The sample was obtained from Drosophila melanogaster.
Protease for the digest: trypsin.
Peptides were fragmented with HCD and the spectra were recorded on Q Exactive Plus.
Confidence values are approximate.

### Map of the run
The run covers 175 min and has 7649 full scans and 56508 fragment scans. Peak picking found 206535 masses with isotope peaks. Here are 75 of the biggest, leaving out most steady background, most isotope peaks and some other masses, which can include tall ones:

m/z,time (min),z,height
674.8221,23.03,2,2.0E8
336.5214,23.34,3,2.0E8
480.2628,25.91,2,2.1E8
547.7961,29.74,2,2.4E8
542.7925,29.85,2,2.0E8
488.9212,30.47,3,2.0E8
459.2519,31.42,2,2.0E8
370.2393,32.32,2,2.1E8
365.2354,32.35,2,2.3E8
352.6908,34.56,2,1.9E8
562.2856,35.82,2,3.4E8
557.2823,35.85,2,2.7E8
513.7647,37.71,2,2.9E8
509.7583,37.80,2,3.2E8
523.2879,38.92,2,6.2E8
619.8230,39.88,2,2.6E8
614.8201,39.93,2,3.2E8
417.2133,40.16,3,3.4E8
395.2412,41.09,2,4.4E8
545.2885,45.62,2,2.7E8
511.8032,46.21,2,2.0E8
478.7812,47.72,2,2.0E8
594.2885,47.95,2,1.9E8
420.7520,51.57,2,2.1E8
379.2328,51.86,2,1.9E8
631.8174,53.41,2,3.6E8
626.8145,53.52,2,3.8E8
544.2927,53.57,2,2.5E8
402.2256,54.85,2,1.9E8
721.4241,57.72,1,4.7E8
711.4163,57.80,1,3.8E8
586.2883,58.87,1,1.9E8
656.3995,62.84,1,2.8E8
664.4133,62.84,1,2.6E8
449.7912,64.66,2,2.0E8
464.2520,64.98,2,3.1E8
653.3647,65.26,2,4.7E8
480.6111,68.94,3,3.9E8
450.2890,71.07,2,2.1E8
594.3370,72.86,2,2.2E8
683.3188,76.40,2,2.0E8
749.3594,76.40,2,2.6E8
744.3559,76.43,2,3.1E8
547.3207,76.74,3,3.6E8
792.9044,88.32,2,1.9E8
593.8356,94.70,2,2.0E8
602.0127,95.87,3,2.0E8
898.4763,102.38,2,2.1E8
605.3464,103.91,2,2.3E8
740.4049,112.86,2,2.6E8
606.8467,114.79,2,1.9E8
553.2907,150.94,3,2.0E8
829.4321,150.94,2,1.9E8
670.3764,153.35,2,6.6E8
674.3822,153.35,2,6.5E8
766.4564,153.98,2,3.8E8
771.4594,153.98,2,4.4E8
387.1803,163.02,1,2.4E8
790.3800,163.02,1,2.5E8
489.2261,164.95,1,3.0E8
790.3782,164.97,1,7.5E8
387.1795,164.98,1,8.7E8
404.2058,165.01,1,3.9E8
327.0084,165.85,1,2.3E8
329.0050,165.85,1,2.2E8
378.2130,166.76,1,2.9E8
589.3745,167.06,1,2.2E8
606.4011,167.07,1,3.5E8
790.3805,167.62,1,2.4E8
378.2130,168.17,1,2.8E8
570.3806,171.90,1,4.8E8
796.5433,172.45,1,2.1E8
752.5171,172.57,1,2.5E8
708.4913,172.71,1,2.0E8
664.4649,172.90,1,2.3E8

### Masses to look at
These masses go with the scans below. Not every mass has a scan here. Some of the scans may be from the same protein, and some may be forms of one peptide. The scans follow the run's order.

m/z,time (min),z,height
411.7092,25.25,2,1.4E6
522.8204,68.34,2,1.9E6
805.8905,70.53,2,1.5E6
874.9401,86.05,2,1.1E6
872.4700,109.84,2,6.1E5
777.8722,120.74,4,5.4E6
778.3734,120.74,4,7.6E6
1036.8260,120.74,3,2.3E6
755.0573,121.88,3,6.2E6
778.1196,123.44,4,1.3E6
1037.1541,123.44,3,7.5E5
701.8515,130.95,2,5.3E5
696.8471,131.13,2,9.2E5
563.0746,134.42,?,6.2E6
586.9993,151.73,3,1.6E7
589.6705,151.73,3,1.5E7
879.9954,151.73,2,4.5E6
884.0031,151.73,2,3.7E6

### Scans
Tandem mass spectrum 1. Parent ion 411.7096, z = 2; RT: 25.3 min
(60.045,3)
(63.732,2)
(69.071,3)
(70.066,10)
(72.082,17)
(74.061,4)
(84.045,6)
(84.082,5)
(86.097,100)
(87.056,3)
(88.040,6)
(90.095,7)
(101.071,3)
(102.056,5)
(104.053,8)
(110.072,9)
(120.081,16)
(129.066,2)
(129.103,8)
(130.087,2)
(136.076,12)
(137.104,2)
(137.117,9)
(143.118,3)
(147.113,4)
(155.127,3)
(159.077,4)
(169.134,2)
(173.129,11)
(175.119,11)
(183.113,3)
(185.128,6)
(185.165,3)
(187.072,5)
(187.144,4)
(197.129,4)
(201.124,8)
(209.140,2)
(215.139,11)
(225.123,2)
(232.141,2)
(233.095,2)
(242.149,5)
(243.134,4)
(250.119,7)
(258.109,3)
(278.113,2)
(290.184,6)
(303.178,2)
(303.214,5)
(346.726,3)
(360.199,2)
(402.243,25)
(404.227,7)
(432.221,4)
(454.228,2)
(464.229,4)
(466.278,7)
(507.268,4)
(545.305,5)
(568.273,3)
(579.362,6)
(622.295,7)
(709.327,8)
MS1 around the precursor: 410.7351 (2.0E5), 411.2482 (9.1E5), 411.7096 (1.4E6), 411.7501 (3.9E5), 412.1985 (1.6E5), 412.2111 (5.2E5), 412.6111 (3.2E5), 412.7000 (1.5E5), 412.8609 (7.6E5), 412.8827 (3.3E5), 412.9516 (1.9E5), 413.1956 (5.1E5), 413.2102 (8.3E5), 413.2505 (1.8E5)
Ranking:
1) ISDFQGR - 0.90
Source protein: RING-type E3 ubiquitin transferase (CG31642-RA, T2FFI0)
Labelled peaks:
(60.045,3) = imm. S
(63.732,2) = ?
(69.071,3) = ?
(70.066,10) = ?
(72.082,17) = ?
(74.061,4) = ?
(84.045,6) = imm. Q-NH3
(84.082,5) = ?
(86.097,100) = imm. L/I
(87.056,3) = ?
(88.040,6) = imm. D
(90.095,7) = ?
(101.071,3) = imm. Q
(102.056,5) = ?
(104.053,8) = ?
(110.072,9) = ?
(120.081,16) = imm. F
(129.066,2) = ?
(129.103,8) = ?
(130.087,2) = ?
(136.076,12) = ?
(137.104,2) = ?
(137.117,9) = ?
(143.118,3) = ?
(147.113,4) = ?
(155.127,3) = ?
(159.077,4) = ?
(169.134,2) = ?
(173.129,11) = a2
(175.119,11) = y1
(183.113,3) = b2-H2O
(185.128,6) = ?
(185.165,3) = ?
(187.072,5) = ?
(187.144,4) = ?
(197.129,4) = ?
(201.124,8) = b2
(209.140,2) = ?
(215.139,11) = ?
(225.123,2) = ?
(232.141,2) = y2
(233.095,2) = ?
(242.149,5) = ?
(243.134,4) = ?
(250.119,7) = ?
(258.109,3) = ?
(278.113,2) = ?
(290.184,6) = ?
(303.178,2) = ?
(303.214,5) = ?
(346.726,3) = ?
(360.199,2) = y3
(402.243,25) = ?
(404.227,7) = ?
(432.221,4) = ?
(454.228,2) = ?
(464.229,4) = ?
(466.278,7) = ?
(507.268,4) = y4
(545.305,5) = ?
(568.273,3) = ?
(579.362,6) = ?
(622.295,7) = y5
(709.327,8) = y6

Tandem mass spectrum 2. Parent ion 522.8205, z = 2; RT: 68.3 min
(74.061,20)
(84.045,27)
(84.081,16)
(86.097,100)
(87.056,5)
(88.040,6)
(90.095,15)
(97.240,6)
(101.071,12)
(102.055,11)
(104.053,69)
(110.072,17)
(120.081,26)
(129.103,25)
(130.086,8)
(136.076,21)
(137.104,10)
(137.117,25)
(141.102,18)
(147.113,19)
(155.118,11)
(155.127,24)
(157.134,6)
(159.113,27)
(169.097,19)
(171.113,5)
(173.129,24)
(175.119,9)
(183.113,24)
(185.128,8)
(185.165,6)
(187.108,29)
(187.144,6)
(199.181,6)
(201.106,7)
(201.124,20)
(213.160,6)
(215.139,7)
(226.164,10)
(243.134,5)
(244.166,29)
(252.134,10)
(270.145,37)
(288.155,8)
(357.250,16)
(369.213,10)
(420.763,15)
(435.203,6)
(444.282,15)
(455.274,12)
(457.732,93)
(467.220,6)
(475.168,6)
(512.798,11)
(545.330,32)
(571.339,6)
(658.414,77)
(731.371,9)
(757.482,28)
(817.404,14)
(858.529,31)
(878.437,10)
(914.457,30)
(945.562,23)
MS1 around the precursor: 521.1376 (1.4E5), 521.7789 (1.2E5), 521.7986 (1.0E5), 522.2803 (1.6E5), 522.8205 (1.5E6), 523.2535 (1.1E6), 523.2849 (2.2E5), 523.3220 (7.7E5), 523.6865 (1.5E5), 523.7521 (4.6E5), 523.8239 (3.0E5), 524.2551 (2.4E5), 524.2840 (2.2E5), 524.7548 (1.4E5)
Ranking:
1) VSTVITSPLK - 0.99
Source protein: RING-type E3 ubiquitin transferase (CG31642-RA, T2FFI0)
Labelled peaks:
(74.061,20) = imm. T
(84.045,27) = ?
(84.081,16) = imm. K-NH3
(86.097,100) = imm. L/I
(87.056,5) = ?
(88.040,6) = ?
(90.095,15) = ?
(97.240,6) = ?
(101.071,12) = ?
(102.055,11) = ?
(104.053,69) = ?
(110.072,17) = ?
(120.081,26) = ?
(129.103,25) = y1-H2O
(130.086,8) = y1-NH3
(136.076,21) = ?
(137.104,10) = ?
(137.117,25) = ?
(141.102,18) = ?
(147.113,19) = y1
(155.118,11) = ?
(155.127,24) = ?
(157.134,6) = ?
(159.113,27) = a2
(169.097,19) = b2-H2O
(171.113,5) = ?
(173.129,24) = ?
(175.119,9) = ?
(183.113,24) = ?
(185.128,8) = ?
(185.165,6) = ?
(187.108,29) = b2
(187.144,6) = ?
(199.181,6) = ?
(201.106,7) = ?
(201.124,20) = ?
(213.160,6) = ?
(215.139,7) = ?
(226.164,10) = ?
(243.134,5) = ?
(244.166,29) = ?
(252.134,10) = ?
(270.145,37) = b3-H2O
(288.155,8) = b3
(357.250,16) = y3
(369.213,10) = b4-H2O
(420.763,15) = y8-H2O^2+
(435.203,6) = ?
(444.282,15) = y4
(455.274,12) = ?
(457.732,93) = ?
(467.220,6) = ?
(475.168,6) = ?
(512.798,11) = ?
(545.330,32) = y5
(571.339,6) = ?
(658.414,77) = y6
(731.371,9) = ?
(757.482,28) = y7
(817.404,14) = ?
(858.529,31) = y8
(878.437,10) = ?
(914.457,30) = ?
(945.562,23) = y9

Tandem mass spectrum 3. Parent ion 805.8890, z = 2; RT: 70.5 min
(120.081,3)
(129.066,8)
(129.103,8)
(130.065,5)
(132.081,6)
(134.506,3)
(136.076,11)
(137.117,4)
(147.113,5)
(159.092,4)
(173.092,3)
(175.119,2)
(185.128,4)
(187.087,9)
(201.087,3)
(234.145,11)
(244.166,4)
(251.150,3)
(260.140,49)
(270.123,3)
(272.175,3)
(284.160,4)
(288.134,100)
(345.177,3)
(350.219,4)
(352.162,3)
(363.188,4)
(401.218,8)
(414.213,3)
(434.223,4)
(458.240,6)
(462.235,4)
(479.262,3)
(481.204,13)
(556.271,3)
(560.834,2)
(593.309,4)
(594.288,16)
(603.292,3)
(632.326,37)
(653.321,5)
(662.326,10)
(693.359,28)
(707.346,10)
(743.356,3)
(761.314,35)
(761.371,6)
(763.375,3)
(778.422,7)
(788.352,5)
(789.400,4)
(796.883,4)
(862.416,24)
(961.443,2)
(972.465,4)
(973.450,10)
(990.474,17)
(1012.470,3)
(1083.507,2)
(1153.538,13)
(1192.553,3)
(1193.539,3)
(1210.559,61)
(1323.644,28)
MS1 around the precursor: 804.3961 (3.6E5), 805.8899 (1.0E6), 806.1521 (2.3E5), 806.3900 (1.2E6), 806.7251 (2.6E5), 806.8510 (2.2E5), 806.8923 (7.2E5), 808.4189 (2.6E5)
Ranking:
1) TWIGYQTEPTAESK - 0.99
Source protein: RING-type E3 ubiquitin transferase (CG31642-RA, T2FFI0)
Labelled peaks:
(120.081,3) = ?
(129.066,8) = ?
(129.103,8) = y1-H2O
(130.065,5) = ?
(132.081,6) = ?
(134.506,3) = ?
(136.076,11) = imm. Y
(137.117,4) = ?
(147.113,5) = y1
(159.092,4) = imm. W
(173.092,3) = internal-TA
(175.119,2) = ?
(185.128,4) = ?
(187.087,9) = ?
(201.087,3) = internal-AE
(234.145,11) = y2
(244.166,4) = ?
(251.150,3) = ?
(260.140,49) = a2
(270.123,3) = b2-H2O
(272.175,3) = ?
(284.160,4) = ?
(288.134,100) = b2
(345.177,3) = y3-H2O
(350.219,4) = ?
(352.162,3) = ?
(363.188,4) = y3
(401.218,8) = b3
(414.213,3) = ?
(434.223,4) = y4
(458.240,6) = b4
(462.235,4) = internal-IGYQ
(479.262,3) = ?
(481.204,13) = ?
(556.271,3) = ?
(560.834,2) = ?
(593.309,4) = ?
(594.288,16) = ?
(603.292,3) = b5-H2O
(632.326,37) = y6
(653.321,5) = y12-H2O^2+
(662.326,10) = y12^2+
(693.359,28) = ?
(707.346,10) = ?
(743.356,3) = y7-H2O
(761.314,35) = ?
(761.371,6) = y7
(763.375,3) = ?
(778.422,7) = ?
(788.352,5) = ?
(789.400,4) = ?
(796.883,4) = precursor-H2O^2+
(862.416,24) = y8
(961.443,2) = b8-H2O
(972.465,4) = y9-H2O
(973.450,10) = y9-NH3
(990.474,17) = y9
(1012.470,3) = ?
(1083.507,2) = ?
(1153.538,13) = y10
(1192.553,3) = y11-H2O
(1193.539,3) = y11-NH3
(1210.559,61) = y11
(1323.644,28) = y12

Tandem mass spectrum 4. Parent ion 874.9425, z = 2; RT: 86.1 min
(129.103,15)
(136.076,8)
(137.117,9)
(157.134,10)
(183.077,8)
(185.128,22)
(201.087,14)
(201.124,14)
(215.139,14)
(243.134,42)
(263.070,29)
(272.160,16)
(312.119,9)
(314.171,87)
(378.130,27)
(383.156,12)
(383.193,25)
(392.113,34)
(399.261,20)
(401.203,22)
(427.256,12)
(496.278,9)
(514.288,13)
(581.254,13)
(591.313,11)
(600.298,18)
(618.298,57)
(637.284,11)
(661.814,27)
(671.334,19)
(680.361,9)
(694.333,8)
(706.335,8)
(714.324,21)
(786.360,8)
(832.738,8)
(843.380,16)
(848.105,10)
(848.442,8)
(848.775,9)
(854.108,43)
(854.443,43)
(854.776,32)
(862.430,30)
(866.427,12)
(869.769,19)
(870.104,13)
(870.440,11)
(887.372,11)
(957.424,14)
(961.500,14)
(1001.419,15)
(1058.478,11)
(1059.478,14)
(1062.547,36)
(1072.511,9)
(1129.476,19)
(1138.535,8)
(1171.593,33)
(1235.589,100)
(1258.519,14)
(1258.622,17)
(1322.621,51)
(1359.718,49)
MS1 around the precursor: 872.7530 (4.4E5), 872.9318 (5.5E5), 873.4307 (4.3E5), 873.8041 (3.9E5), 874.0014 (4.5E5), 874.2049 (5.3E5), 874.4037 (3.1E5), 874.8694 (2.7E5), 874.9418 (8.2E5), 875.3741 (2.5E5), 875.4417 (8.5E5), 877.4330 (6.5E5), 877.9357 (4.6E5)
Ranking:
1) IEAISPGTNTALAM(+15.99)GMR - 0.60
2) IEAISPGTNTALAMGM(+15.99)R - 0.40
The fragments leave the site open.
Source protein: RING-type E3 ubiquitin transferase (CG31642-RA, T2FFI0)
Labelled peaks (first sequence):
(129.103,15) = ?
(136.076,8) = ?
(137.117,9) = ?
(157.134,10) = ?
(183.077,8) = ?
(185.128,22) = ?
(201.087,14) = ?
(201.124,14) = ?
(215.139,14) = a2
(243.134,42) = b2
(263.070,29) = ?
(272.160,16) = internal-AIS
(312.119,9) = ?
(314.171,87) = b3
(378.130,27) = ?
(383.156,12) = ?
(383.193,25) = ?
(392.113,34) = ?
(399.261,20) = a4
(401.203,22) = internal-EAIS
(427.256,12) = b4
(496.278,9) = b5-H2O
(514.288,13) = b5
(581.254,13) = y5
(591.313,11) = ?
(600.298,18) = ?
(618.298,57) = y12^2+
(637.284,11) = ?
(661.814,27) = y13^2+
(671.334,19) = ?
(680.361,9) = ?
(694.333,8) = y6
(706.335,8) = ?
(714.324,21) = ?
(786.360,8) = ?
(832.738,8) = ?
(843.380,16) = ?
(848.105,10) = ?
(848.442,8) = ?
(848.775,9) = ?
(854.108,43) = ?
(854.443,43) = ?
(854.776,32) = ?
(862.430,30) = ?
(866.427,12) = y8
(869.769,19) = ?
(870.104,13) = ?
(870.440,11) = ?
(887.372,11) = ?
(957.424,14) = ?
(961.500,14) = ?
(1001.419,15) = ?
(1058.478,11) = ?
(1059.478,14) = ?
(1062.547,36) = ?
(1072.511,9) = ?
(1129.476,19) = ?
(1138.535,8) = y11
(1171.593,33) = y12-CH4SO
(1235.589,100) = y12
(1258.519,14) = ?
(1258.622,17) = y13-CH4SO
(1322.621,51) = y13
(1359.718,49) = ?

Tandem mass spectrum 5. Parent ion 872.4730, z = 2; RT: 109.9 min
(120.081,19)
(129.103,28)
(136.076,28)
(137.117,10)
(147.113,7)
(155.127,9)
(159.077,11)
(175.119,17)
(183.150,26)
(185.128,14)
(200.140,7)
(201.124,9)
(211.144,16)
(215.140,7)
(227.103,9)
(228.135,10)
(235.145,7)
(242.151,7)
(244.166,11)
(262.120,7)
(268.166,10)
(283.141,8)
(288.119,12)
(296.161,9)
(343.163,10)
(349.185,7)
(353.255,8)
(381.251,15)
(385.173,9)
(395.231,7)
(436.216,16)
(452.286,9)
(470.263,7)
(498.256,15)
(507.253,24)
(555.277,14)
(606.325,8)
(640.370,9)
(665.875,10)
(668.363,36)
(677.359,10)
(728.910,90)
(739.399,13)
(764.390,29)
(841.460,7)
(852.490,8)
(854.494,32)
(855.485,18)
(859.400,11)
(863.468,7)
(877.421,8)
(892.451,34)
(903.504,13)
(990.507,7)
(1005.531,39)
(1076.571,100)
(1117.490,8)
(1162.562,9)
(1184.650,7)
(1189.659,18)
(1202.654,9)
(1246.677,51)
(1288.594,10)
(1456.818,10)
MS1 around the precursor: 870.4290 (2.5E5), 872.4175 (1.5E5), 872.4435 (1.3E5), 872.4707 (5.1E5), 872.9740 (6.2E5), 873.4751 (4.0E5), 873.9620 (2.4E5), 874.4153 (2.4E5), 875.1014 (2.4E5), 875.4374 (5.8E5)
Ranking:
1) TGEPIGIALQSAVASSSR - 0.90
Source protein: RING-type E3 ubiquitin transferase (CG31642-RA, T2FFI0)
Labelled peaks:
(120.081,19) = ?
(129.103,28) = ?
(136.076,28) = ?
(137.117,10) = ?
(147.113,7) = ?
(155.127,9) = ?
(159.077,11) = b2
(175.119,17) = y1
(183.150,26) = internal-PI-CO
(185.128,14) = internal-IA
(200.140,7) = ?
(201.124,9) = ?
(211.144,16) = internal-PI
(215.140,7) = ?
(227.103,9) = internal-EP
(228.135,10) = ?
(235.145,7) = ?
(242.151,7) = internal-LQ
(244.166,11) = ?
(262.120,7) = ?
(268.166,10) = internal-PIG
(283.141,8) = ?
(288.119,12) = b3
(296.161,9) = ?
(343.163,10) = ?
(349.185,7) = y3
(353.255,8) = ?
(381.251,15) = internal-PIGI
(385.173,9) = b4
(395.231,7) = ?
(436.216,16) = y4
(452.286,9) = internal-PIGIA
(470.263,7) = a5
(498.256,15) = b5
(507.253,24) = y5
(555.277,14) = b6
(606.325,8) = y6
(640.370,9) = a7
(665.875,10) = ?
(668.363,36) = b7
(677.359,10) = y7
(728.910,90) = y15^2+
(739.399,13) = b8
(764.390,29) = y8
(841.460,7) = ?
(852.490,8) = b9
(854.494,32) = ?
(855.485,18) = ?
(859.400,11) = ?
(863.468,7) = precursor-H2O^2+
(877.421,8) = ?
(892.451,34) = y9
(903.504,13) = ?
(990.507,7) = ?
(1005.531,39) = y10
(1076.571,100) = y11
(1117.490,8) = ?
(1162.562,9) = ?
(1184.650,7) = ?
(1189.659,18) = y12
(1202.654,9) = ?
(1246.677,51) = y13
(1288.594,10) = ?
(1456.818,10) = y15

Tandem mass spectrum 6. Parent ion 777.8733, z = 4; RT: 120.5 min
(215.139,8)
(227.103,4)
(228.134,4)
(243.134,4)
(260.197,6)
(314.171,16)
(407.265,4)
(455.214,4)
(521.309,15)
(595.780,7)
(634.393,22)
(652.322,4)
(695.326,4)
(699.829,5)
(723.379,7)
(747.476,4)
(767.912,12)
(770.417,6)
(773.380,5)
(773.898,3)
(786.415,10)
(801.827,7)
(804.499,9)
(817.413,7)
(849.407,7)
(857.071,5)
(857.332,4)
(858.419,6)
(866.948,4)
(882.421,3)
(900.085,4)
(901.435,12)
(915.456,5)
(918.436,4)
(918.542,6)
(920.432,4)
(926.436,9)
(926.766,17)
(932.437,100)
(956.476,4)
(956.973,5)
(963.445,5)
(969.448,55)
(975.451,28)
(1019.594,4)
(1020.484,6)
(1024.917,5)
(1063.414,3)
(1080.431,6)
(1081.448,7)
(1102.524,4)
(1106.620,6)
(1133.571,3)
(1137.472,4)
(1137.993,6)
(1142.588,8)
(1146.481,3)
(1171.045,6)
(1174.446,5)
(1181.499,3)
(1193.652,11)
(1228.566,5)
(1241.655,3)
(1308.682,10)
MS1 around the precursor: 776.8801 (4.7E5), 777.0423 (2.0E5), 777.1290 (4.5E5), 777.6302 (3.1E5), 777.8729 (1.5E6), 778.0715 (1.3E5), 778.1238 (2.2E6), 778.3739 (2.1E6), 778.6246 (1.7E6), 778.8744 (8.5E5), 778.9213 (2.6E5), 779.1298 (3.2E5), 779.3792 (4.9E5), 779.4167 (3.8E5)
Ranking:
1) AIEPELDHC(+125.05)NEVSTHDSSTNGLINFIK - 0.99
Source protein: Glucose-6-phosphate isomerase (Pgi, P52029)
Labelled peaks:
(215.139,8) = internal-IE-CO
(227.103,4) = internal-EP
(228.134,4) = internal-IN
(243.134,4) = internal-IE
(260.197,6) = y2
(314.171,16) = b3
(407.265,4) = y3
(455.214,4) = internal-PELD
(521.309,15) = y4
(595.780,7) = ?
(634.393,22) = y5
(652.322,4) = ?
(695.326,4) = ?
(699.829,5) = ?
(723.379,7) = y13^2+
(747.476,4) = y6
(767.912,12) = ?
(770.417,6) = ?
(773.380,5) = ?
(773.898,3) = y14^2+
(786.415,10) = ?
(801.827,7) = ?
(804.499,9) = y7
(817.413,7) = y15^2+
(849.407,7) = ?
(857.071,5) = y22^3+
(857.332,4) = ?
(858.419,6) = ?
(866.948,4) = y16^2+
(882.421,3) = ?
(900.085,4) = y23^3+
(901.435,12) = ?
(915.456,5) = ?
(918.436,4) = ?
(918.542,6) = y8
(920.432,4) = ?
(926.436,9) = ?
(926.766,17) = ?
(932.437,100) = y24^3+
(956.476,4) = ?
(956.973,5) = ?
(963.445,5) = ?
(969.448,55) = ?
(975.451,28) = y25^3+
(1019.594,4) = y9
(1020.484,6) = ?
(1024.917,5) = ?
(1063.414,3) = ?
(1080.431,6) = ?
(1081.448,7) = ?
(1102.524,4) = y19^2+
(1106.620,6) = y10
(1133.571,3) = ?
(1137.472,4) = ?
(1137.993,6) = ?
(1142.588,8) = ?
(1146.481,3) = ?
(1171.045,6) = y20^2+
(1174.446,5) = ?
(1181.499,3) = b21^2+
(1193.652,11) = y11
(1228.566,5) = y21^2+
(1241.655,3) = ?
(1308.682,10) = y12

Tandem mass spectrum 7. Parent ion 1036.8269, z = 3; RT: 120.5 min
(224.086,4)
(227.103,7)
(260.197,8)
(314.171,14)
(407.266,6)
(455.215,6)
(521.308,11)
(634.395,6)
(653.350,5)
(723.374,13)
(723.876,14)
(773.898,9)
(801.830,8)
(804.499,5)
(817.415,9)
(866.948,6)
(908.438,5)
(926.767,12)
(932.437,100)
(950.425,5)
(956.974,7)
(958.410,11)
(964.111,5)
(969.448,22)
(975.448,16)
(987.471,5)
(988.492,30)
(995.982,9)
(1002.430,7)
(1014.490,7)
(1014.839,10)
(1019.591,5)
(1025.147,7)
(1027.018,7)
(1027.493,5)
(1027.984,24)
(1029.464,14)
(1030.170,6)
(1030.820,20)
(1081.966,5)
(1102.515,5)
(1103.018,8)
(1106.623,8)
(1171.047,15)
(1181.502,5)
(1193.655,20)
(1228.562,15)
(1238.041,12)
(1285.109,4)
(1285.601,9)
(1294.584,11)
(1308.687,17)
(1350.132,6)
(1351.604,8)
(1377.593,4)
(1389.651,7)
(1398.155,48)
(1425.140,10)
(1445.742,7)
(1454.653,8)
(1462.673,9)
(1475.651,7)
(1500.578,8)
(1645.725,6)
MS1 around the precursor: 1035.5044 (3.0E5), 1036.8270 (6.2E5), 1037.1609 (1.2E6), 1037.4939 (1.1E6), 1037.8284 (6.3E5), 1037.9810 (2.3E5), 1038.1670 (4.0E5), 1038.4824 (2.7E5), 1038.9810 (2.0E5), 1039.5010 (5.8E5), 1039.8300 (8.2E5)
The same neutral mass as scan 6, in a different charge state and at about the same time. Shared peaks include scan 6's y14^2+, y15^2+, y16^2+, y19^2+, y20^2+, y21^2+, y24^3+ and y25^3+.
Ranking:
1) AIEPELDHC(+125.05)NEVSTHDSSTNGLINFIK - 0.99
Source protein: Glucose-6-phosphate isomerase (Pgi, P52029)
Labelled peaks:
(224.086,4) = ?
(227.103,7) = internal-EP
(260.197,8) = y2
(314.171,14) = b3
(407.266,6) = y3
(455.215,6) = internal-PELD
(521.308,11) = y4
(634.395,6) = y5
(653.350,5) = b6
(723.374,13) = y13^2+
(723.876,14) = y13^2+ isotope
(773.898,9) = y14^2+
(801.830,8) = ?
(804.499,5) = y7
(817.415,9) = y15^2+
(866.948,6) = y16^2+
(908.438,5) = ?
(926.767,12) = ?
(932.437,100) = y24^3+
(950.425,5) = ?
(956.974,7) = ?
(958.410,11) = b16^2+
(964.111,5) = ?
(969.448,22) = ?
(975.448,16) = y25^3+
(987.471,5) = ?
(988.492,30) = y18^2+
(995.982,9) = ?
(1002.430,7) = ?
(1014.490,7) = ?
(1014.839,10) = ?
(1019.591,5) = y9
(1025.147,7) = ?
(1027.018,7) = ?
(1027.493,5) = ?
(1027.984,24) = ?
(1029.464,14) = ?
(1030.170,6) = ?
(1030.820,20) = precursor-H2O^3+
(1081.966,5) = ?
(1102.515,5) = y19^2+
(1103.018,8) = y19^2+ isotope
(1106.623,8) = y10
(1171.047,15) = y20^2+
(1181.502,5) = b21^2+
(1193.655,20) = y11
(1228.562,15) = y21^2+
(1238.041,12) = b22^2+
(1285.109,4) = y22^2+
(1285.601,9) = y22^2+ isotope
(1294.584,11) = b23^2+
(1308.687,17) = y12
(1350.132,6) = ?
(1351.604,8) = b24^2+
(1377.593,4) = ?
(1389.651,7) = y24-NH3^2+
(1398.155,48) = y24^2+
(1425.140,10) = b25^2+
(1445.742,7) = y13
(1454.653,8) = ?
(1462.673,9) = y25^2+
(1475.651,7) = b12
(1500.578,8) = ?
(1645.725,6) = b14-H2O

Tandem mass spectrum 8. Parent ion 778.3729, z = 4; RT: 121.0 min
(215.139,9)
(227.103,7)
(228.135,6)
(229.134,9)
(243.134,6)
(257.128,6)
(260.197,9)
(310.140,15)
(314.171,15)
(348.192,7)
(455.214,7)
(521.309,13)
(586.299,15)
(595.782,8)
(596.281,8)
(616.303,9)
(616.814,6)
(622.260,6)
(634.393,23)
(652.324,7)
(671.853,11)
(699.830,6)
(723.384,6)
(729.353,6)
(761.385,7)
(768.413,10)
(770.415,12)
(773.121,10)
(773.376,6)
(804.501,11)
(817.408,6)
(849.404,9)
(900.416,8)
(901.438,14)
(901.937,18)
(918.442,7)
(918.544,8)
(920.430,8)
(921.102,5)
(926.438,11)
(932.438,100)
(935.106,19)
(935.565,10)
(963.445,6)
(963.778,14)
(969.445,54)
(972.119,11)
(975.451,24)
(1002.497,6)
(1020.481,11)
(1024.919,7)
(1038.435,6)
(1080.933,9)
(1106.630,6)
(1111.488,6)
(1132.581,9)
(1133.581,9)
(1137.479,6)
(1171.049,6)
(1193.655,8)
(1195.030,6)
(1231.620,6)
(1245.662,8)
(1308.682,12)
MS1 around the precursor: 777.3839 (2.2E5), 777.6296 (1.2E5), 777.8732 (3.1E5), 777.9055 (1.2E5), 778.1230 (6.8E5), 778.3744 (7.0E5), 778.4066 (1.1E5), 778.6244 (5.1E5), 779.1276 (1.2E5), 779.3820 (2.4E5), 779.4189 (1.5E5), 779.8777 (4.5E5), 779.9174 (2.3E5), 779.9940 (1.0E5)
Ranking:
1) AIEPELDHC(+125.05)NEVSTHDSSTNGLINFIK with an M+2 precursor - 0.98
Source protein: Glucose-6-phosphate isomerase (Pgi, P52029)
Labelled peaks:
(215.139,9) = ?
(227.103,7) = ?
(228.135,6) = ?
(229.134,9) = ?
(243.134,6) = ?
(257.128,6) = ?
(260.197,9) = y2
(310.140,15) = ?
(314.171,15) = b3
(348.192,7) = ?
(455.214,7) = internal-PELD
(521.309,13) = y4
(586.299,15) = ?
(595.782,8) = ?
(596.281,8) = ?
(616.303,9) = ?
(616.814,6) = ?
(622.260,6) = ?
(634.393,23) = y5
(652.324,7) = ?
(671.853,11) = ?
(699.830,6) = ?
(723.384,6) = ?
(729.353,6) = ?
(761.385,7) = ?
(768.413,10) = ?
(770.415,12) = ?
(773.121,10) = ?
(773.376,6) = precursor-H2O^4+
(804.501,11) = y7
(817.408,6) = y15^2+
(849.404,9) = ?
(900.416,8) = ?
(901.438,14) = ?
(901.937,18) = ?
(918.442,7) = ?
(918.544,8) = y8
(920.430,8) = ?
(921.102,5) = ?
(926.438,11) = ?
(932.438,100) = y24^3+
(935.106,19) = ?
(935.565,10) = ?
(963.445,6) = ?
(963.778,14) = ?
(969.445,54) = ?
(972.119,11) = ?
(975.451,24) = y25^3+
(1002.497,6) = ?
(1020.481,11) = ?
(1024.919,7) = ?
(1038.435,6) = ?
(1080.933,9) = ?
(1106.630,6) = y10
(1111.488,6) = ?
(1132.581,9) = ?
(1133.581,9) = ?
(1137.479,6) = ?
(1171.049,6) = y20^2+
(1193.655,8) = y11
(1195.030,6) = ?
(1231.620,6) = ?
(1245.662,8) = ?
(1308.682,12) = y12

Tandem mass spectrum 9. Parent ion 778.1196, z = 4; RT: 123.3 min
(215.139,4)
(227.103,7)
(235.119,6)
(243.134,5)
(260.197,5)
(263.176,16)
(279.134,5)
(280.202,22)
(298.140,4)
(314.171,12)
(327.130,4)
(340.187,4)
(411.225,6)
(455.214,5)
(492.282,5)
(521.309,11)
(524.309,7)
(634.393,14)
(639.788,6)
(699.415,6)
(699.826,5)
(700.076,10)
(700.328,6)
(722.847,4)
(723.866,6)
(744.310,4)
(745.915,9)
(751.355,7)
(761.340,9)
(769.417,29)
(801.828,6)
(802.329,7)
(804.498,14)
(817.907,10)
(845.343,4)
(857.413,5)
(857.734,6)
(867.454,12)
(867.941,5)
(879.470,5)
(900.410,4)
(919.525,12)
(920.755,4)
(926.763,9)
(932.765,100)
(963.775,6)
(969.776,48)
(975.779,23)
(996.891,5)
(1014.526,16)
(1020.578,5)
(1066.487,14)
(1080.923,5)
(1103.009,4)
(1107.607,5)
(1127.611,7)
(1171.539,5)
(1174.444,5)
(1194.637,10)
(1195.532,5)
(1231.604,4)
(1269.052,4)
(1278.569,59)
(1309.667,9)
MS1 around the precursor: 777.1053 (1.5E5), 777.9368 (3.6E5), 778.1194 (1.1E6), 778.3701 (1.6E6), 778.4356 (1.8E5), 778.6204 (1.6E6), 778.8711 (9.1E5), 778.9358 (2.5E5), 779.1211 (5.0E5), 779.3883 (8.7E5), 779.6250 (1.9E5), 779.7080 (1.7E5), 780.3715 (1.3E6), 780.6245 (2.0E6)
Compared with scan 6, this peptide measures about 0.99 Da heavier. The peaks in common include scan 6's b3, y2, y4, y5 and y7. Moved by the same mass: that scan's y8 to 919.525, y9 to 1020.578, y10 to 1107.607, y11 to 1194.637, y12 to 1309.667.
Ranking:
1) AIEPELDHC(+125.05)NEVSTHDSSTN(+0.98)GLINFIK - 0.98
Source protein: Glucose-6-phosphate isomerase (Pgi, P52029)
Labelled peaks:
(215.139,4) = ?
(227.103,7) = ?
(235.119,6) = ?
(243.134,5) = ?
(260.197,5) = y2
(263.176,16) = ?
(279.134,5) = ?
(280.202,22) = ?
(298.140,4) = ?
(314.171,12) = b3
(327.130,4) = ?
(340.187,4) = internal-IEP
(411.225,6) = b4
(455.214,5) = internal-PELD
(492.282,5) = ?
(521.309,11) = y4
(524.309,7) = ?
(634.393,14) = y5
(639.788,6) = ?
(699.415,6) = ?
(699.826,5) = y24^4+
(700.076,10) = y24^4+ isotope
(700.328,6) = y24^4+ 2nd isotope
(722.847,4) = ?
(723.866,6) = y13^2+
(744.310,4) = ?
(745.915,9) = ?
(751.355,7) = ?
(761.340,9) = ?
(769.417,29) = ?
(801.828,6) = ?
(802.329,7) = ?
(804.498,14) = y7
(817.907,10) = y15^2+
(845.343,4) = ?
(857.413,5) = ?
(857.734,6) = ?
(867.454,12) = ?
(867.941,5) = ?
(879.470,5) = ?
(900.410,4) = y23^3+
(919.525,12) = y8
(920.755,4) = ?
(926.763,9) = ?
(932.765,100) = y24^3+
(963.775,6) = ?
(969.776,48) = ?
(975.779,23) = y25^3+
(996.891,5) = ?
(1014.526,16) = ?
(1020.578,5) = y9
(1066.487,14) = ?
(1080.923,5) = ?
(1103.009,4) = y19^2+
(1107.607,5) = y10
(1127.611,7) = ?
(1171.539,5) = y20^2+
(1174.444,5) = ?
(1194.637,10) = y11
(1195.532,5) = ?
(1231.604,4) = ?
(1269.052,4) = ?
(1278.569,59) = ?
(1309.667,9) = y12

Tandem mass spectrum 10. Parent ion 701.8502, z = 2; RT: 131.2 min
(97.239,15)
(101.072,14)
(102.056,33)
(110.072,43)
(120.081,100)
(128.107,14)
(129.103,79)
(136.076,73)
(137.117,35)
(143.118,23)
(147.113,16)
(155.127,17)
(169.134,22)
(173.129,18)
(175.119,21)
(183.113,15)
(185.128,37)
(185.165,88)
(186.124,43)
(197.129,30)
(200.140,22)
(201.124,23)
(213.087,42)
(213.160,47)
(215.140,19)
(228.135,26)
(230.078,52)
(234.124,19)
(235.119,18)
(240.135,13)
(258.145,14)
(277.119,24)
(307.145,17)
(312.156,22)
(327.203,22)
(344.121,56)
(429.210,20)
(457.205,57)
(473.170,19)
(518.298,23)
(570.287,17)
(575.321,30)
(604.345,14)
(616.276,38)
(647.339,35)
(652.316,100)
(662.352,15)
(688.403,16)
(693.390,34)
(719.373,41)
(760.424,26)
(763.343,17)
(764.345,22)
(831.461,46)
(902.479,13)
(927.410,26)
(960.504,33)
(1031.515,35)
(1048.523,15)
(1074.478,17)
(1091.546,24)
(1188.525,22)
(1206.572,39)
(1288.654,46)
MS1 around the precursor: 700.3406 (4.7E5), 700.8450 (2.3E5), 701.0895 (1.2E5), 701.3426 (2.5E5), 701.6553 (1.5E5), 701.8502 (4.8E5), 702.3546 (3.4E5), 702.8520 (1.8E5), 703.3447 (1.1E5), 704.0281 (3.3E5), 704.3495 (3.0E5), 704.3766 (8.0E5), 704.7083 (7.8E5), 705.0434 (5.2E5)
Ranking:
1) VPDMEAIESFVR(+10.01) - 0.99
Source protein: RING-type E3 ubiquitin transferase (CG31642-RA, T2FFI0)
Labelled peaks:
(97.239,15) = ?
(101.072,14) = ?
(102.056,33) = imm. E
(110.072,43) = ?
(120.081,100) = imm. F
(128.107,14) = ?
(129.103,79) = ?
(136.076,73) = ?
(137.117,35) = ?
(143.118,23) = ?
(147.113,16) = ?
(155.127,17) = ?
(169.134,22) = a2
(173.129,18) = ?
(175.119,21) = ?
(183.113,15) = ?
(185.128,37) = y1
(185.165,88) = ?
(186.124,43) = ?
(197.129,30) = b2
(200.140,22) = ?
(201.124,23) = ?
(213.087,42) = ?
(213.160,47) = ?
(215.140,19) = ?
(228.135,26) = ?
(230.078,52) = ?
(234.124,19) = ?
(235.119,18) = ?
(240.135,13) = ?
(258.145,14) = ?
(277.119,24) = ?
(307.145,17) = ?
(312.156,22) = b3
(327.203,22) = ?
(344.121,56) = ?
(429.210,20) = ?
(457.205,57) = ?
(473.170,19) = internal-PDME
(518.298,23) = y4
(570.287,17) = ?
(575.321,30) = ?
(604.345,14) = ?
(616.276,38) = ?
(647.339,35) = y5
(652.316,100) = y11^2+
(662.352,15) = ?
(688.403,16) = ?
(693.390,34) = ?
(719.373,41) = ?
(760.424,26) = y6
(763.343,17) = ?
(764.345,22) = ?
(831.461,46) = y7
(902.479,13) = ?
(927.410,26) = ?
(960.504,33) = y8
(1031.515,35) = ?
(1048.523,15) = ?
(1074.478,17) = ?
(1091.546,24) = y9
(1188.525,22) = ?
(1206.572,39) = y10
(1288.654,46) = ?

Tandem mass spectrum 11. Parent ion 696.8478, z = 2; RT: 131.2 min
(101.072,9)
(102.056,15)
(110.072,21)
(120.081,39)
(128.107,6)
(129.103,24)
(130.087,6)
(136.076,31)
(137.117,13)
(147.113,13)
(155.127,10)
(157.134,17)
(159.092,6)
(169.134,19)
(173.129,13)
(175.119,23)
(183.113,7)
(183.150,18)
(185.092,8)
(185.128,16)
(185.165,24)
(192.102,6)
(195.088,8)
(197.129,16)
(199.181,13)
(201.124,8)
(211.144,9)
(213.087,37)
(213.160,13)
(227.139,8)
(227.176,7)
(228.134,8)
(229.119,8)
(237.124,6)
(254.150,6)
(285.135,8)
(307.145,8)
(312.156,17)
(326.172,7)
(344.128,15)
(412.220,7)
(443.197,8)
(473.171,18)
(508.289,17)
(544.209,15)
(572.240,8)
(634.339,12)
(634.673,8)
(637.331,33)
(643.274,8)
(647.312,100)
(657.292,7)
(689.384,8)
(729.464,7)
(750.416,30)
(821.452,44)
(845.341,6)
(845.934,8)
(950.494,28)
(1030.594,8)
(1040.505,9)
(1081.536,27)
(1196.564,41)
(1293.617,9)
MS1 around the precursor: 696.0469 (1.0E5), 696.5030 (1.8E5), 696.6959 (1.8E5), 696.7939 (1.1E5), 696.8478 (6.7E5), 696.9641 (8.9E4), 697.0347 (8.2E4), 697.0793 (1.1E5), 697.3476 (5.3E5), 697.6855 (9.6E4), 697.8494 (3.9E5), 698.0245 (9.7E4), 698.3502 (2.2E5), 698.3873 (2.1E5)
Relative to scan 10, this peptide measures about 10.00 Da lighter. Shared peaks include scan 10's b2 and b3. Moved by the same mass: that scan's y1 to 175.119, y4 to 508.289, y5 to 637.331, y6 to 750.416, y7 to 821.452.
Ranking:
1) VPDMEAIESFVR - 0.99
Source protein: RING-type E3 ubiquitin transferase (CG31642-RA, T2FFI0)
Labelled peaks:
(101.072,9) = ?
(102.056,15) = imm. E
(110.072,21) = ?
(120.081,39) = imm. F
(128.107,6) = ?
(129.103,24) = ?
(130.087,6) = ?
(136.076,31) = ?
(137.117,13) = ?
(147.113,13) = ?
(155.127,10) = ?
(157.134,17) = internal-AI-CO
(159.092,6) = ?
(169.134,19) = a2
(173.129,13) = ?
(175.119,23) = y1
(183.113,7) = ?
(183.150,18) = ?
(185.092,8) = internal-PD-CO
(185.128,16) = internal-AI
(185.165,24) = ?
(192.102,6) = ?
(195.088,8) = ?
(197.129,16) = b2
(199.181,13) = ?
(201.124,8) = ?
(211.144,9) = ?
(213.087,37) = internal-PD
(213.160,13) = ?
(227.139,8) = ?
(227.176,7) = ?
(228.134,8) = ?
(229.119,8) = ?
(237.124,6) = ?
(254.150,6) = ?
(285.135,8) = ?
(307.145,8) = ?
(312.156,17) = b3
(326.172,7) = ?
(344.128,15) = internal-PDM
(412.220,7) = ?
(443.197,8) = b4
(473.171,18) = internal-PDME
(508.289,17) = y4
(544.209,15) = internal-PDMEA
(572.240,8) = b5
(634.339,12) = ?
(634.673,8) = ?
(637.331,33) = y5
(643.274,8) = b6
(647.312,100) = y11^2+
(657.292,7) = internal-PDMEAI
(689.384,8) = ?
(729.464,7) = ?
(750.416,30) = y6
(821.452,44) = y7
(845.341,6) = ?
(845.934,8) = ?
(950.494,28) = y8
(1030.594,8) = ?
(1040.505,9) = ?
(1081.536,27) = y9
(1196.564,41) = y10
(1293.617,9) = y11

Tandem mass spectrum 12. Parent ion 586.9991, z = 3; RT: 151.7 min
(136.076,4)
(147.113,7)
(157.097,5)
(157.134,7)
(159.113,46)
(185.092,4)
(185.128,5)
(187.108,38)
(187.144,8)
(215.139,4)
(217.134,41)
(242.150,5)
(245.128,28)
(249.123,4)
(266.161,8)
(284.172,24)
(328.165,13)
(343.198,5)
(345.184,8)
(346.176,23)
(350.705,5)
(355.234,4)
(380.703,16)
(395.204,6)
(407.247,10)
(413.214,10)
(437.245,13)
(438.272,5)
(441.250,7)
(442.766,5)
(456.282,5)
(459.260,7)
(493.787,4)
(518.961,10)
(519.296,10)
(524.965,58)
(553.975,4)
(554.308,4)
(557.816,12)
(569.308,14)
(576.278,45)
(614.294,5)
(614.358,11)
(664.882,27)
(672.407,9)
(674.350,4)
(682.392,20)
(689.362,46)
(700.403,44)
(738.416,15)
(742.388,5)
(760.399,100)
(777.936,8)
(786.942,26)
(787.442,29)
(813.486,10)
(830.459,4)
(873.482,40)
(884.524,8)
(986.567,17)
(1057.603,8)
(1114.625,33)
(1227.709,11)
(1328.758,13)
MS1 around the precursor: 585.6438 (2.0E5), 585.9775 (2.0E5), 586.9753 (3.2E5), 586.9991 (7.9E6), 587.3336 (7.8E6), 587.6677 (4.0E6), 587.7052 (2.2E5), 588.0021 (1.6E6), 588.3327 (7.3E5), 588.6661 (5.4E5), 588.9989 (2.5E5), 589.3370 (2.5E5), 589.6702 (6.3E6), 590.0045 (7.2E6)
Ranking:
1) VSPFTLGALIALYEHK - 0.99
Source protein: Glucose-6-phosphate isomerase (Pgi, P52029)
Labelled peaks:
(136.076,4) = imm. Y
(147.113,7) = y1
(157.097,5) = internal-SP-CO
(157.134,7) = internal-AL-CO
(159.113,46) = a2
(185.092,4) = internal-SP
(185.128,5) = internal-AL
(187.108,38) = b2
(187.144,8) = internal-TL-CO
(215.139,4) = internal-TL
(217.134,41) = internal-PF-CO
(242.150,5) = internal-LGA
(245.128,28) = internal-PF
(249.123,4) = internal-FT
(266.161,8) = y2-H2O
(284.172,24) = y2
(328.165,13) = internal-PFT-H2O
(343.198,5) = internal-TLGA
(345.184,8) = y5^2+
(346.176,23) = internal-PFT
(350.705,5) = ?
(355.234,4) = internal-LGAL
(380.703,16) = y6^2+
(395.204,6) = y3-H2O
(407.247,10) = ?
(413.214,10) = y3
(437.245,13) = y7^2+
(438.272,5) = ?
(441.250,7) = ?
(442.766,5) = ?
(456.282,5) = ?
(459.260,7) = internal-PFTL
(493.787,4) = y8^2+
(518.961,10) = ?
(519.296,10) = ?
(524.965,58) = y14^3+
(553.975,4) = y15^3+
(554.308,4) = y15^3+ isotope
(557.816,12) = y10^2+
(569.308,14) = ?
(576.278,45) = y4
(614.294,5) = ?
(614.358,11) = y11^2+
(664.882,27) = y12^2+
(672.407,9) = ?
(674.350,4) = ?
(682.392,20) = ?
(689.362,46) = y5
(700.403,44) = ?
(738.416,15) = y13^2+
(742.388,5) = y6-H2O
(760.399,100) = y6
(777.936,8) = y14-H2O^2+
(786.942,26) = y14^2+
(787.442,29) = y14^2+ isotope
(813.486,10) = ?
(830.459,4) = y15^2+
(873.482,40) = y7
(884.524,8) = ?
(986.567,17) = y8
(1057.603,8) = y9
(1114.625,33) = y10
(1227.709,11) = y11
(1328.758,13) = y12

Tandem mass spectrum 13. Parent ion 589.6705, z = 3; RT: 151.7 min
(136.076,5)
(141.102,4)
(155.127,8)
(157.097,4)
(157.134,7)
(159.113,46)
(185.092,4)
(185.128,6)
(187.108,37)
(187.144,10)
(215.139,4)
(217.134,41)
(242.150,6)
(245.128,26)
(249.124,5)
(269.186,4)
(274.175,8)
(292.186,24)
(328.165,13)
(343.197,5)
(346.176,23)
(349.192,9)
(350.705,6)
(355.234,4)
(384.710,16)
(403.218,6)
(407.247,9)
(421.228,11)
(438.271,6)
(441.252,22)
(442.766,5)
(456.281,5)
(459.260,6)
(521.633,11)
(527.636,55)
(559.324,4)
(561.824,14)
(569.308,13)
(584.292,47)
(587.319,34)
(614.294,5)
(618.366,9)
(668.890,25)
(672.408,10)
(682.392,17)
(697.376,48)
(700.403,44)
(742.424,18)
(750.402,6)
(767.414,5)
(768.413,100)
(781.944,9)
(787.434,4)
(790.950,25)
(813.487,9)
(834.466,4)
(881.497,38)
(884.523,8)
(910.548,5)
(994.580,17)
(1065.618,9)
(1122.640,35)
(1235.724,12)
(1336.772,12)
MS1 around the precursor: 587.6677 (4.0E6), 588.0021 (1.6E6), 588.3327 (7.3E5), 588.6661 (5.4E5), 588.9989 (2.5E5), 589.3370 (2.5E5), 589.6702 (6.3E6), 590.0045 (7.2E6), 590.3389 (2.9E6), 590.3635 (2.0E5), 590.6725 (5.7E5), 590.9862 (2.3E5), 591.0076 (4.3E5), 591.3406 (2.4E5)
Compared with scan 12, the neutral mass is about 8.01 Da heavier. Recurring here: that scan's b2. Moved by the same mass: that scan's y1 to 155.127, y2 to 292.186, y3 to 421.228, y4 to 584.292, y5 to 697.376.
Ranking:
1) VSPFTLGALIALYEHK(+8.01) - 0.99
Source protein: Glucose-6-phosphate isomerase (Pgi, P52029)
Labelled peaks:
(136.076,5) = imm. Y
(141.102,4) = ?
(155.127,8) = y1
(157.097,4) = internal-SP-CO
(157.134,7) = internal-AL-CO
(159.113,46) = a2
(185.092,4) = internal-SP
(185.128,6) = internal-AL
(187.108,37) = b2
(187.144,10) = internal-TL-CO
(215.139,4) = internal-TL
(217.134,41) = internal-PF-CO
(242.150,6) = internal-LGA
(245.128,26) = internal-PF
(249.124,5) = internal-FT
(269.186,4) = ?
(274.175,8) = y2-H2O
(292.186,24) = y2
(328.165,13) = internal-PFT-H2O
(343.197,5) = internal-TLGA
(346.176,23) = internal-PFT
(349.192,9) = y5^2+
(350.705,6) = ?
(355.234,4) = internal-LGAL
(384.710,16) = y6^2+
(403.218,6) = y3-H2O
(407.247,9) = ?
(421.228,11) = y3
(438.271,6) = ?
(441.252,22) = y7^2+
(442.766,5) = ?
(456.281,5) = ?
(459.260,6) = internal-PFTL
(521.633,11) = ?
(527.636,55) = y14^3+
(559.324,4) = ?
(561.824,14) = y10^2+
(569.308,13) = ?
(584.292,47) = y4
(587.319,34) = internal-PFTLGA
(614.294,5) = ?
(618.366,9) = y11^2+
(668.890,25) = y12^2+
(672.408,10) = ?
(682.392,17) = ?
(697.376,48) = y5
(700.403,44) = ?
(742.424,18) = y13^2+
(750.402,6) = y6-H2O
(767.414,5) = ?
(768.413,100) = y6
(781.944,9) = y14-H2O^2+
(787.434,4) = ?
(790.950,25) = y14^2+
(813.487,9) = ?
(834.466,4) = y15^2+
(881.497,38) = y7
(884.523,8) = ?
(910.548,5) = ?
(994.580,17) = y8
(1065.618,9) = y9
(1122.640,35) = y10
(1235.724,12) = y11
(1336.772,12) = y12

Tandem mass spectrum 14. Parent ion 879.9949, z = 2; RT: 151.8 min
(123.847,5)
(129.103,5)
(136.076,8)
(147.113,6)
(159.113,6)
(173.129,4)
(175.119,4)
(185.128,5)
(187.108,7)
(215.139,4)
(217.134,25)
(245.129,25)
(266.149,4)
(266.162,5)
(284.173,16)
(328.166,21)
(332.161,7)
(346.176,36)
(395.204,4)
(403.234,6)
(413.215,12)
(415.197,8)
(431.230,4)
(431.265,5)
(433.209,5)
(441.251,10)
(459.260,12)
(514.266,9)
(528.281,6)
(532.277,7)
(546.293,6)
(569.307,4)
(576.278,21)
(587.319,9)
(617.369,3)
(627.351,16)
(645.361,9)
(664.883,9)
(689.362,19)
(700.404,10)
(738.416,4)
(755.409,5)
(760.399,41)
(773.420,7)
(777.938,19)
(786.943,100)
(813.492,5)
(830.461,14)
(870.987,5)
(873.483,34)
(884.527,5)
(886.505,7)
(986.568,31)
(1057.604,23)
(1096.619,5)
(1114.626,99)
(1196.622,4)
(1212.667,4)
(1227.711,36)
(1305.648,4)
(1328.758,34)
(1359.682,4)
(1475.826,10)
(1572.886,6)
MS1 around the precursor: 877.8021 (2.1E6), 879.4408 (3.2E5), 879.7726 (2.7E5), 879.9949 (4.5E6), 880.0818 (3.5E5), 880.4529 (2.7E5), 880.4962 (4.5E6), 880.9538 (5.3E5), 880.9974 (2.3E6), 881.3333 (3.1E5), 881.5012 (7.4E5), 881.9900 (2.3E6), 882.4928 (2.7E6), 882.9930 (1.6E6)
Same neutral mass as scan 12, at another charge and at about the same time. Shared peaks include that scan's y9, y10, y11, y12, y12^2+, y13^2+, y14^2+ and y15^2+.
Ranking:
1) VSPFTLGALIALYEHK - 0.99
Source protein: Glucose-6-phosphate isomerase (Pgi, P52029)
Labelled peaks:
(123.847,5) = ?
(129.103,5) = y1-H2O
(136.076,8) = imm. Y
(147.113,6) = y1
(159.113,6) = a2
(173.129,4) = ?
(175.119,4) = ?
(185.128,5) = internal-AL
(187.108,7) = b2
(215.139,4) = internal-TL
(217.134,25) = internal-PF-CO
(245.129,25) = internal-PF
(266.149,4) = b3-H2O
(266.162,5) = y2-H2O
(284.173,16) = y2
(328.166,21) = internal-PFT-H2O
(332.161,7) = internal-SPF
(346.176,36) = internal-PFT
(395.204,4) = y3-H2O
(403.234,6) = a4
(413.215,12) = y3
(415.197,8) = ?
(431.230,4) = b4
(431.265,5) = ?
(433.209,5) = internal-SPFT
(441.251,10) = ?
(459.260,12) = internal-PFTL
(514.266,9) = b5-H2O
(528.281,6) = ?
(532.277,7) = b5
(546.293,6) = ?
(569.307,4) = ?
(576.278,21) = y4
(587.319,9) = internal-PFTLGA
(617.369,3) = a6
(627.351,16) = b6-H2O
(645.361,9) = b6
(664.883,9) = y12^2+
(689.362,19) = y5
(700.404,10) = ?
(738.416,4) = y13^2+
(755.409,5) = b8-H2O
(760.399,41) = y6
(773.420,7) = b8
(777.938,19) = y14-H2O^2+
(786.943,100) = y14^2+
(813.492,5) = ?
(830.461,14) = y15^2+
(870.987,5) = precursor-H2O^2+
(873.483,34) = y7
(884.527,5) = ?
(886.505,7) = b9
(986.568,31) = y8
(1057.604,23) = y9
(1096.619,5) = y10-H2O
(1114.626,99) = y10
(1196.622,4) = ?
(1212.667,4) = ?
(1227.711,36) = y11
(1305.648,4) = ?
(1328.758,34) = y12
(1359.682,4) = ?
(1475.826,10) = b14
(1572.886,6) = y14

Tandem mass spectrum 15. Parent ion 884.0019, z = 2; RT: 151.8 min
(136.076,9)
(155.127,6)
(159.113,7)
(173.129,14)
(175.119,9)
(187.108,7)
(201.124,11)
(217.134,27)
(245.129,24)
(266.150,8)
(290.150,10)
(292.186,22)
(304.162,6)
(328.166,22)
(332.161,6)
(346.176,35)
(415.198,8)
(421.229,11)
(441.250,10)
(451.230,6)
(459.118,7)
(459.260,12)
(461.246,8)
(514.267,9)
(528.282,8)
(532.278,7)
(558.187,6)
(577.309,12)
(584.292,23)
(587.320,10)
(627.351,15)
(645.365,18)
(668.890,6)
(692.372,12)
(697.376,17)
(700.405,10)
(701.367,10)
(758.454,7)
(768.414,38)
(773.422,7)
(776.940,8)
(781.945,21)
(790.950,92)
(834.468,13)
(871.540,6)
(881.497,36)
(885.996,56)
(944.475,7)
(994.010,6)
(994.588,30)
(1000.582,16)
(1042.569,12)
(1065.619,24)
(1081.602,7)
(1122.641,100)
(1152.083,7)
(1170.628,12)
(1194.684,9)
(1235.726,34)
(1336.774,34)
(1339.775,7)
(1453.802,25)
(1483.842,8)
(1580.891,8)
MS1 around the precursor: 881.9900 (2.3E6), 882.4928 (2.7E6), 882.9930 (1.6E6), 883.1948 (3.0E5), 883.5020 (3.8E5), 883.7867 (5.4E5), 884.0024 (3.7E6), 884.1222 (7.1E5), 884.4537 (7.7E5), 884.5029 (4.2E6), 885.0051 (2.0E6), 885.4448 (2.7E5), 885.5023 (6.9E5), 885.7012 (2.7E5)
The same neutral mass as scan 13, at another charge and at about the same time. Recurring here: that scan's y8, y9, y10, y11, y12, y12^2+, y14^2+ and y15^2+.
Ranking:
1) VSPFTLGALIALYEHK(+8.01) - 0.99
Source protein: Glucose-6-phosphate isomerase (Pgi, P52029)
Labelled peaks:
(136.076,9) = imm. Y
(155.127,6) = y1
(159.113,7) = a2
(173.129,14) = ?
(175.119,9) = ?
(187.108,7) = b2
(201.124,11) = ?
(217.134,27) = internal-PF-CO
(245.129,24) = internal-PF
(266.150,8) = b3-H2O
(290.150,10) = ?
(292.186,22) = y2
(304.162,6) = ?
(328.166,22) = internal-PFT-H2O
(332.161,6) = internal-SPF
(346.176,35) = internal-PFT
(415.198,8) = ?
(421.229,11) = y3
(441.250,10) = ?
(451.230,6) = ?
(459.118,7) = ?
(459.260,12) = internal-PFTL
(461.246,8) = ?
(514.267,9) = b5-H2O
(528.282,8) = ?
(532.278,7) = b5
(558.187,6) = ?
(577.309,12) = ?
(584.292,23) = y4
(587.320,10) = internal-PFTLGA
(627.351,15) = b6-H2O
(645.365,18) = b6
(668.890,6) = y12^2+
(692.372,12) = ?
(697.376,17) = y5
(700.405,10) = ?
(701.367,10) = ?
(758.454,7) = ?
(768.414,38) = y6
(773.422,7) = b8
(776.940,8) = ?
(781.945,21) = y14-H2O^2+
(790.950,92) = y14^2+
(834.468,13) = y15^2+
(871.540,6) = ?
(881.497,36) = y7
(885.996,56) = ?
(944.475,7) = ?
(994.010,6) = ?
(994.588,30) = y8
(1000.582,16) = ?
(1042.569,12) = ?
(1065.619,24) = y9
(1081.602,7) = ?
(1122.641,100) = y10
(1152.083,7) = ?
(1170.628,12) = ?
(1194.684,9) = ?
(1235.726,34) = y11
(1336.774,34) = y12
(1339.775,7) = ?
(1453.802,25) = ?
(1483.842,8) = y13
(1580.891,8) = y14

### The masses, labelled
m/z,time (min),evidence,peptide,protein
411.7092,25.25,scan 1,ISDFQGR,RING-type E3 ubiquitin transferase (T2FFI0)
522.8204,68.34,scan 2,VSTVITSPLK,RING-type E3 ubiquitin transferase (T2FFI0)
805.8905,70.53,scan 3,TWIGYQTEPTAESK,RING-type E3 ubiquitin transferase (T2FFI0)
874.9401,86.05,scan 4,IEAISPGTNTALAM(+15.99)GMR (site uncertain),RING-type E3 ubiquitin transferase (T2FFI0)
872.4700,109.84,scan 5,TGEPIGIALQSAVASSSR,RING-type E3 ubiquitin transferase (T2FFI0)
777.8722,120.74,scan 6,AIEPELDHC(+125.05)NEVSTHDSSTNGLINFIK,Pgi
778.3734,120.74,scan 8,AIEPELDHC(+125.05)NEVSTHDSSTNGLINFIK with an M+2 precursor,Pgi
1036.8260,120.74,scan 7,AIEPELDHC(+125.05)NEVSTHDSSTNGLINFIK,Pgi
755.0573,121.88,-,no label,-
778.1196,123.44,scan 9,AIEPELDHC(+125.05)NEVSTHDSSTN(+0.98)GLINFIK,Pgi
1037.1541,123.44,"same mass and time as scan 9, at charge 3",AIEPELDHC(+125.05)NEVSTHDSSTN(+0.98)GLINFIK,Pgi
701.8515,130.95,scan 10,VPDMEAIESFVR(+10.01),RING-type E3 ubiquitin transferase (T2FFI0)
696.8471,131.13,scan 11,VPDMEAIESFVR,RING-type E3 ubiquitin transferase (T2FFI0)
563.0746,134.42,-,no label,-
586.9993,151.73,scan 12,VSPFTLGALIALYEHK,Pgi
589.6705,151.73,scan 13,VSPFTLGALIALYEHK(+8.01),Pgi
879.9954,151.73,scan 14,VSPFTLGALIALYEHK,Pgi
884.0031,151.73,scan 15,VSPFTLGALIALYEHK(+8.01),Pgi

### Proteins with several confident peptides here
- Scans 1, 2, 3, 4, 5, 10 and 11: 6 peptides of RING-type E3 ubiquitin transferase (CG31642-RA, T2FFI0). These scans cover residues 83-89, 285-296, 326-342, 364-381, 407-416 and 509-522 of its 618 residues.
- Scans 6, 7, 8, 9, 12, 13, 14 and 15: 2 peptides of Glucose-6-phosphate isomerase (Pgi, P52029). These scans cover residues 486-501 and 528-554 of its 558 residues.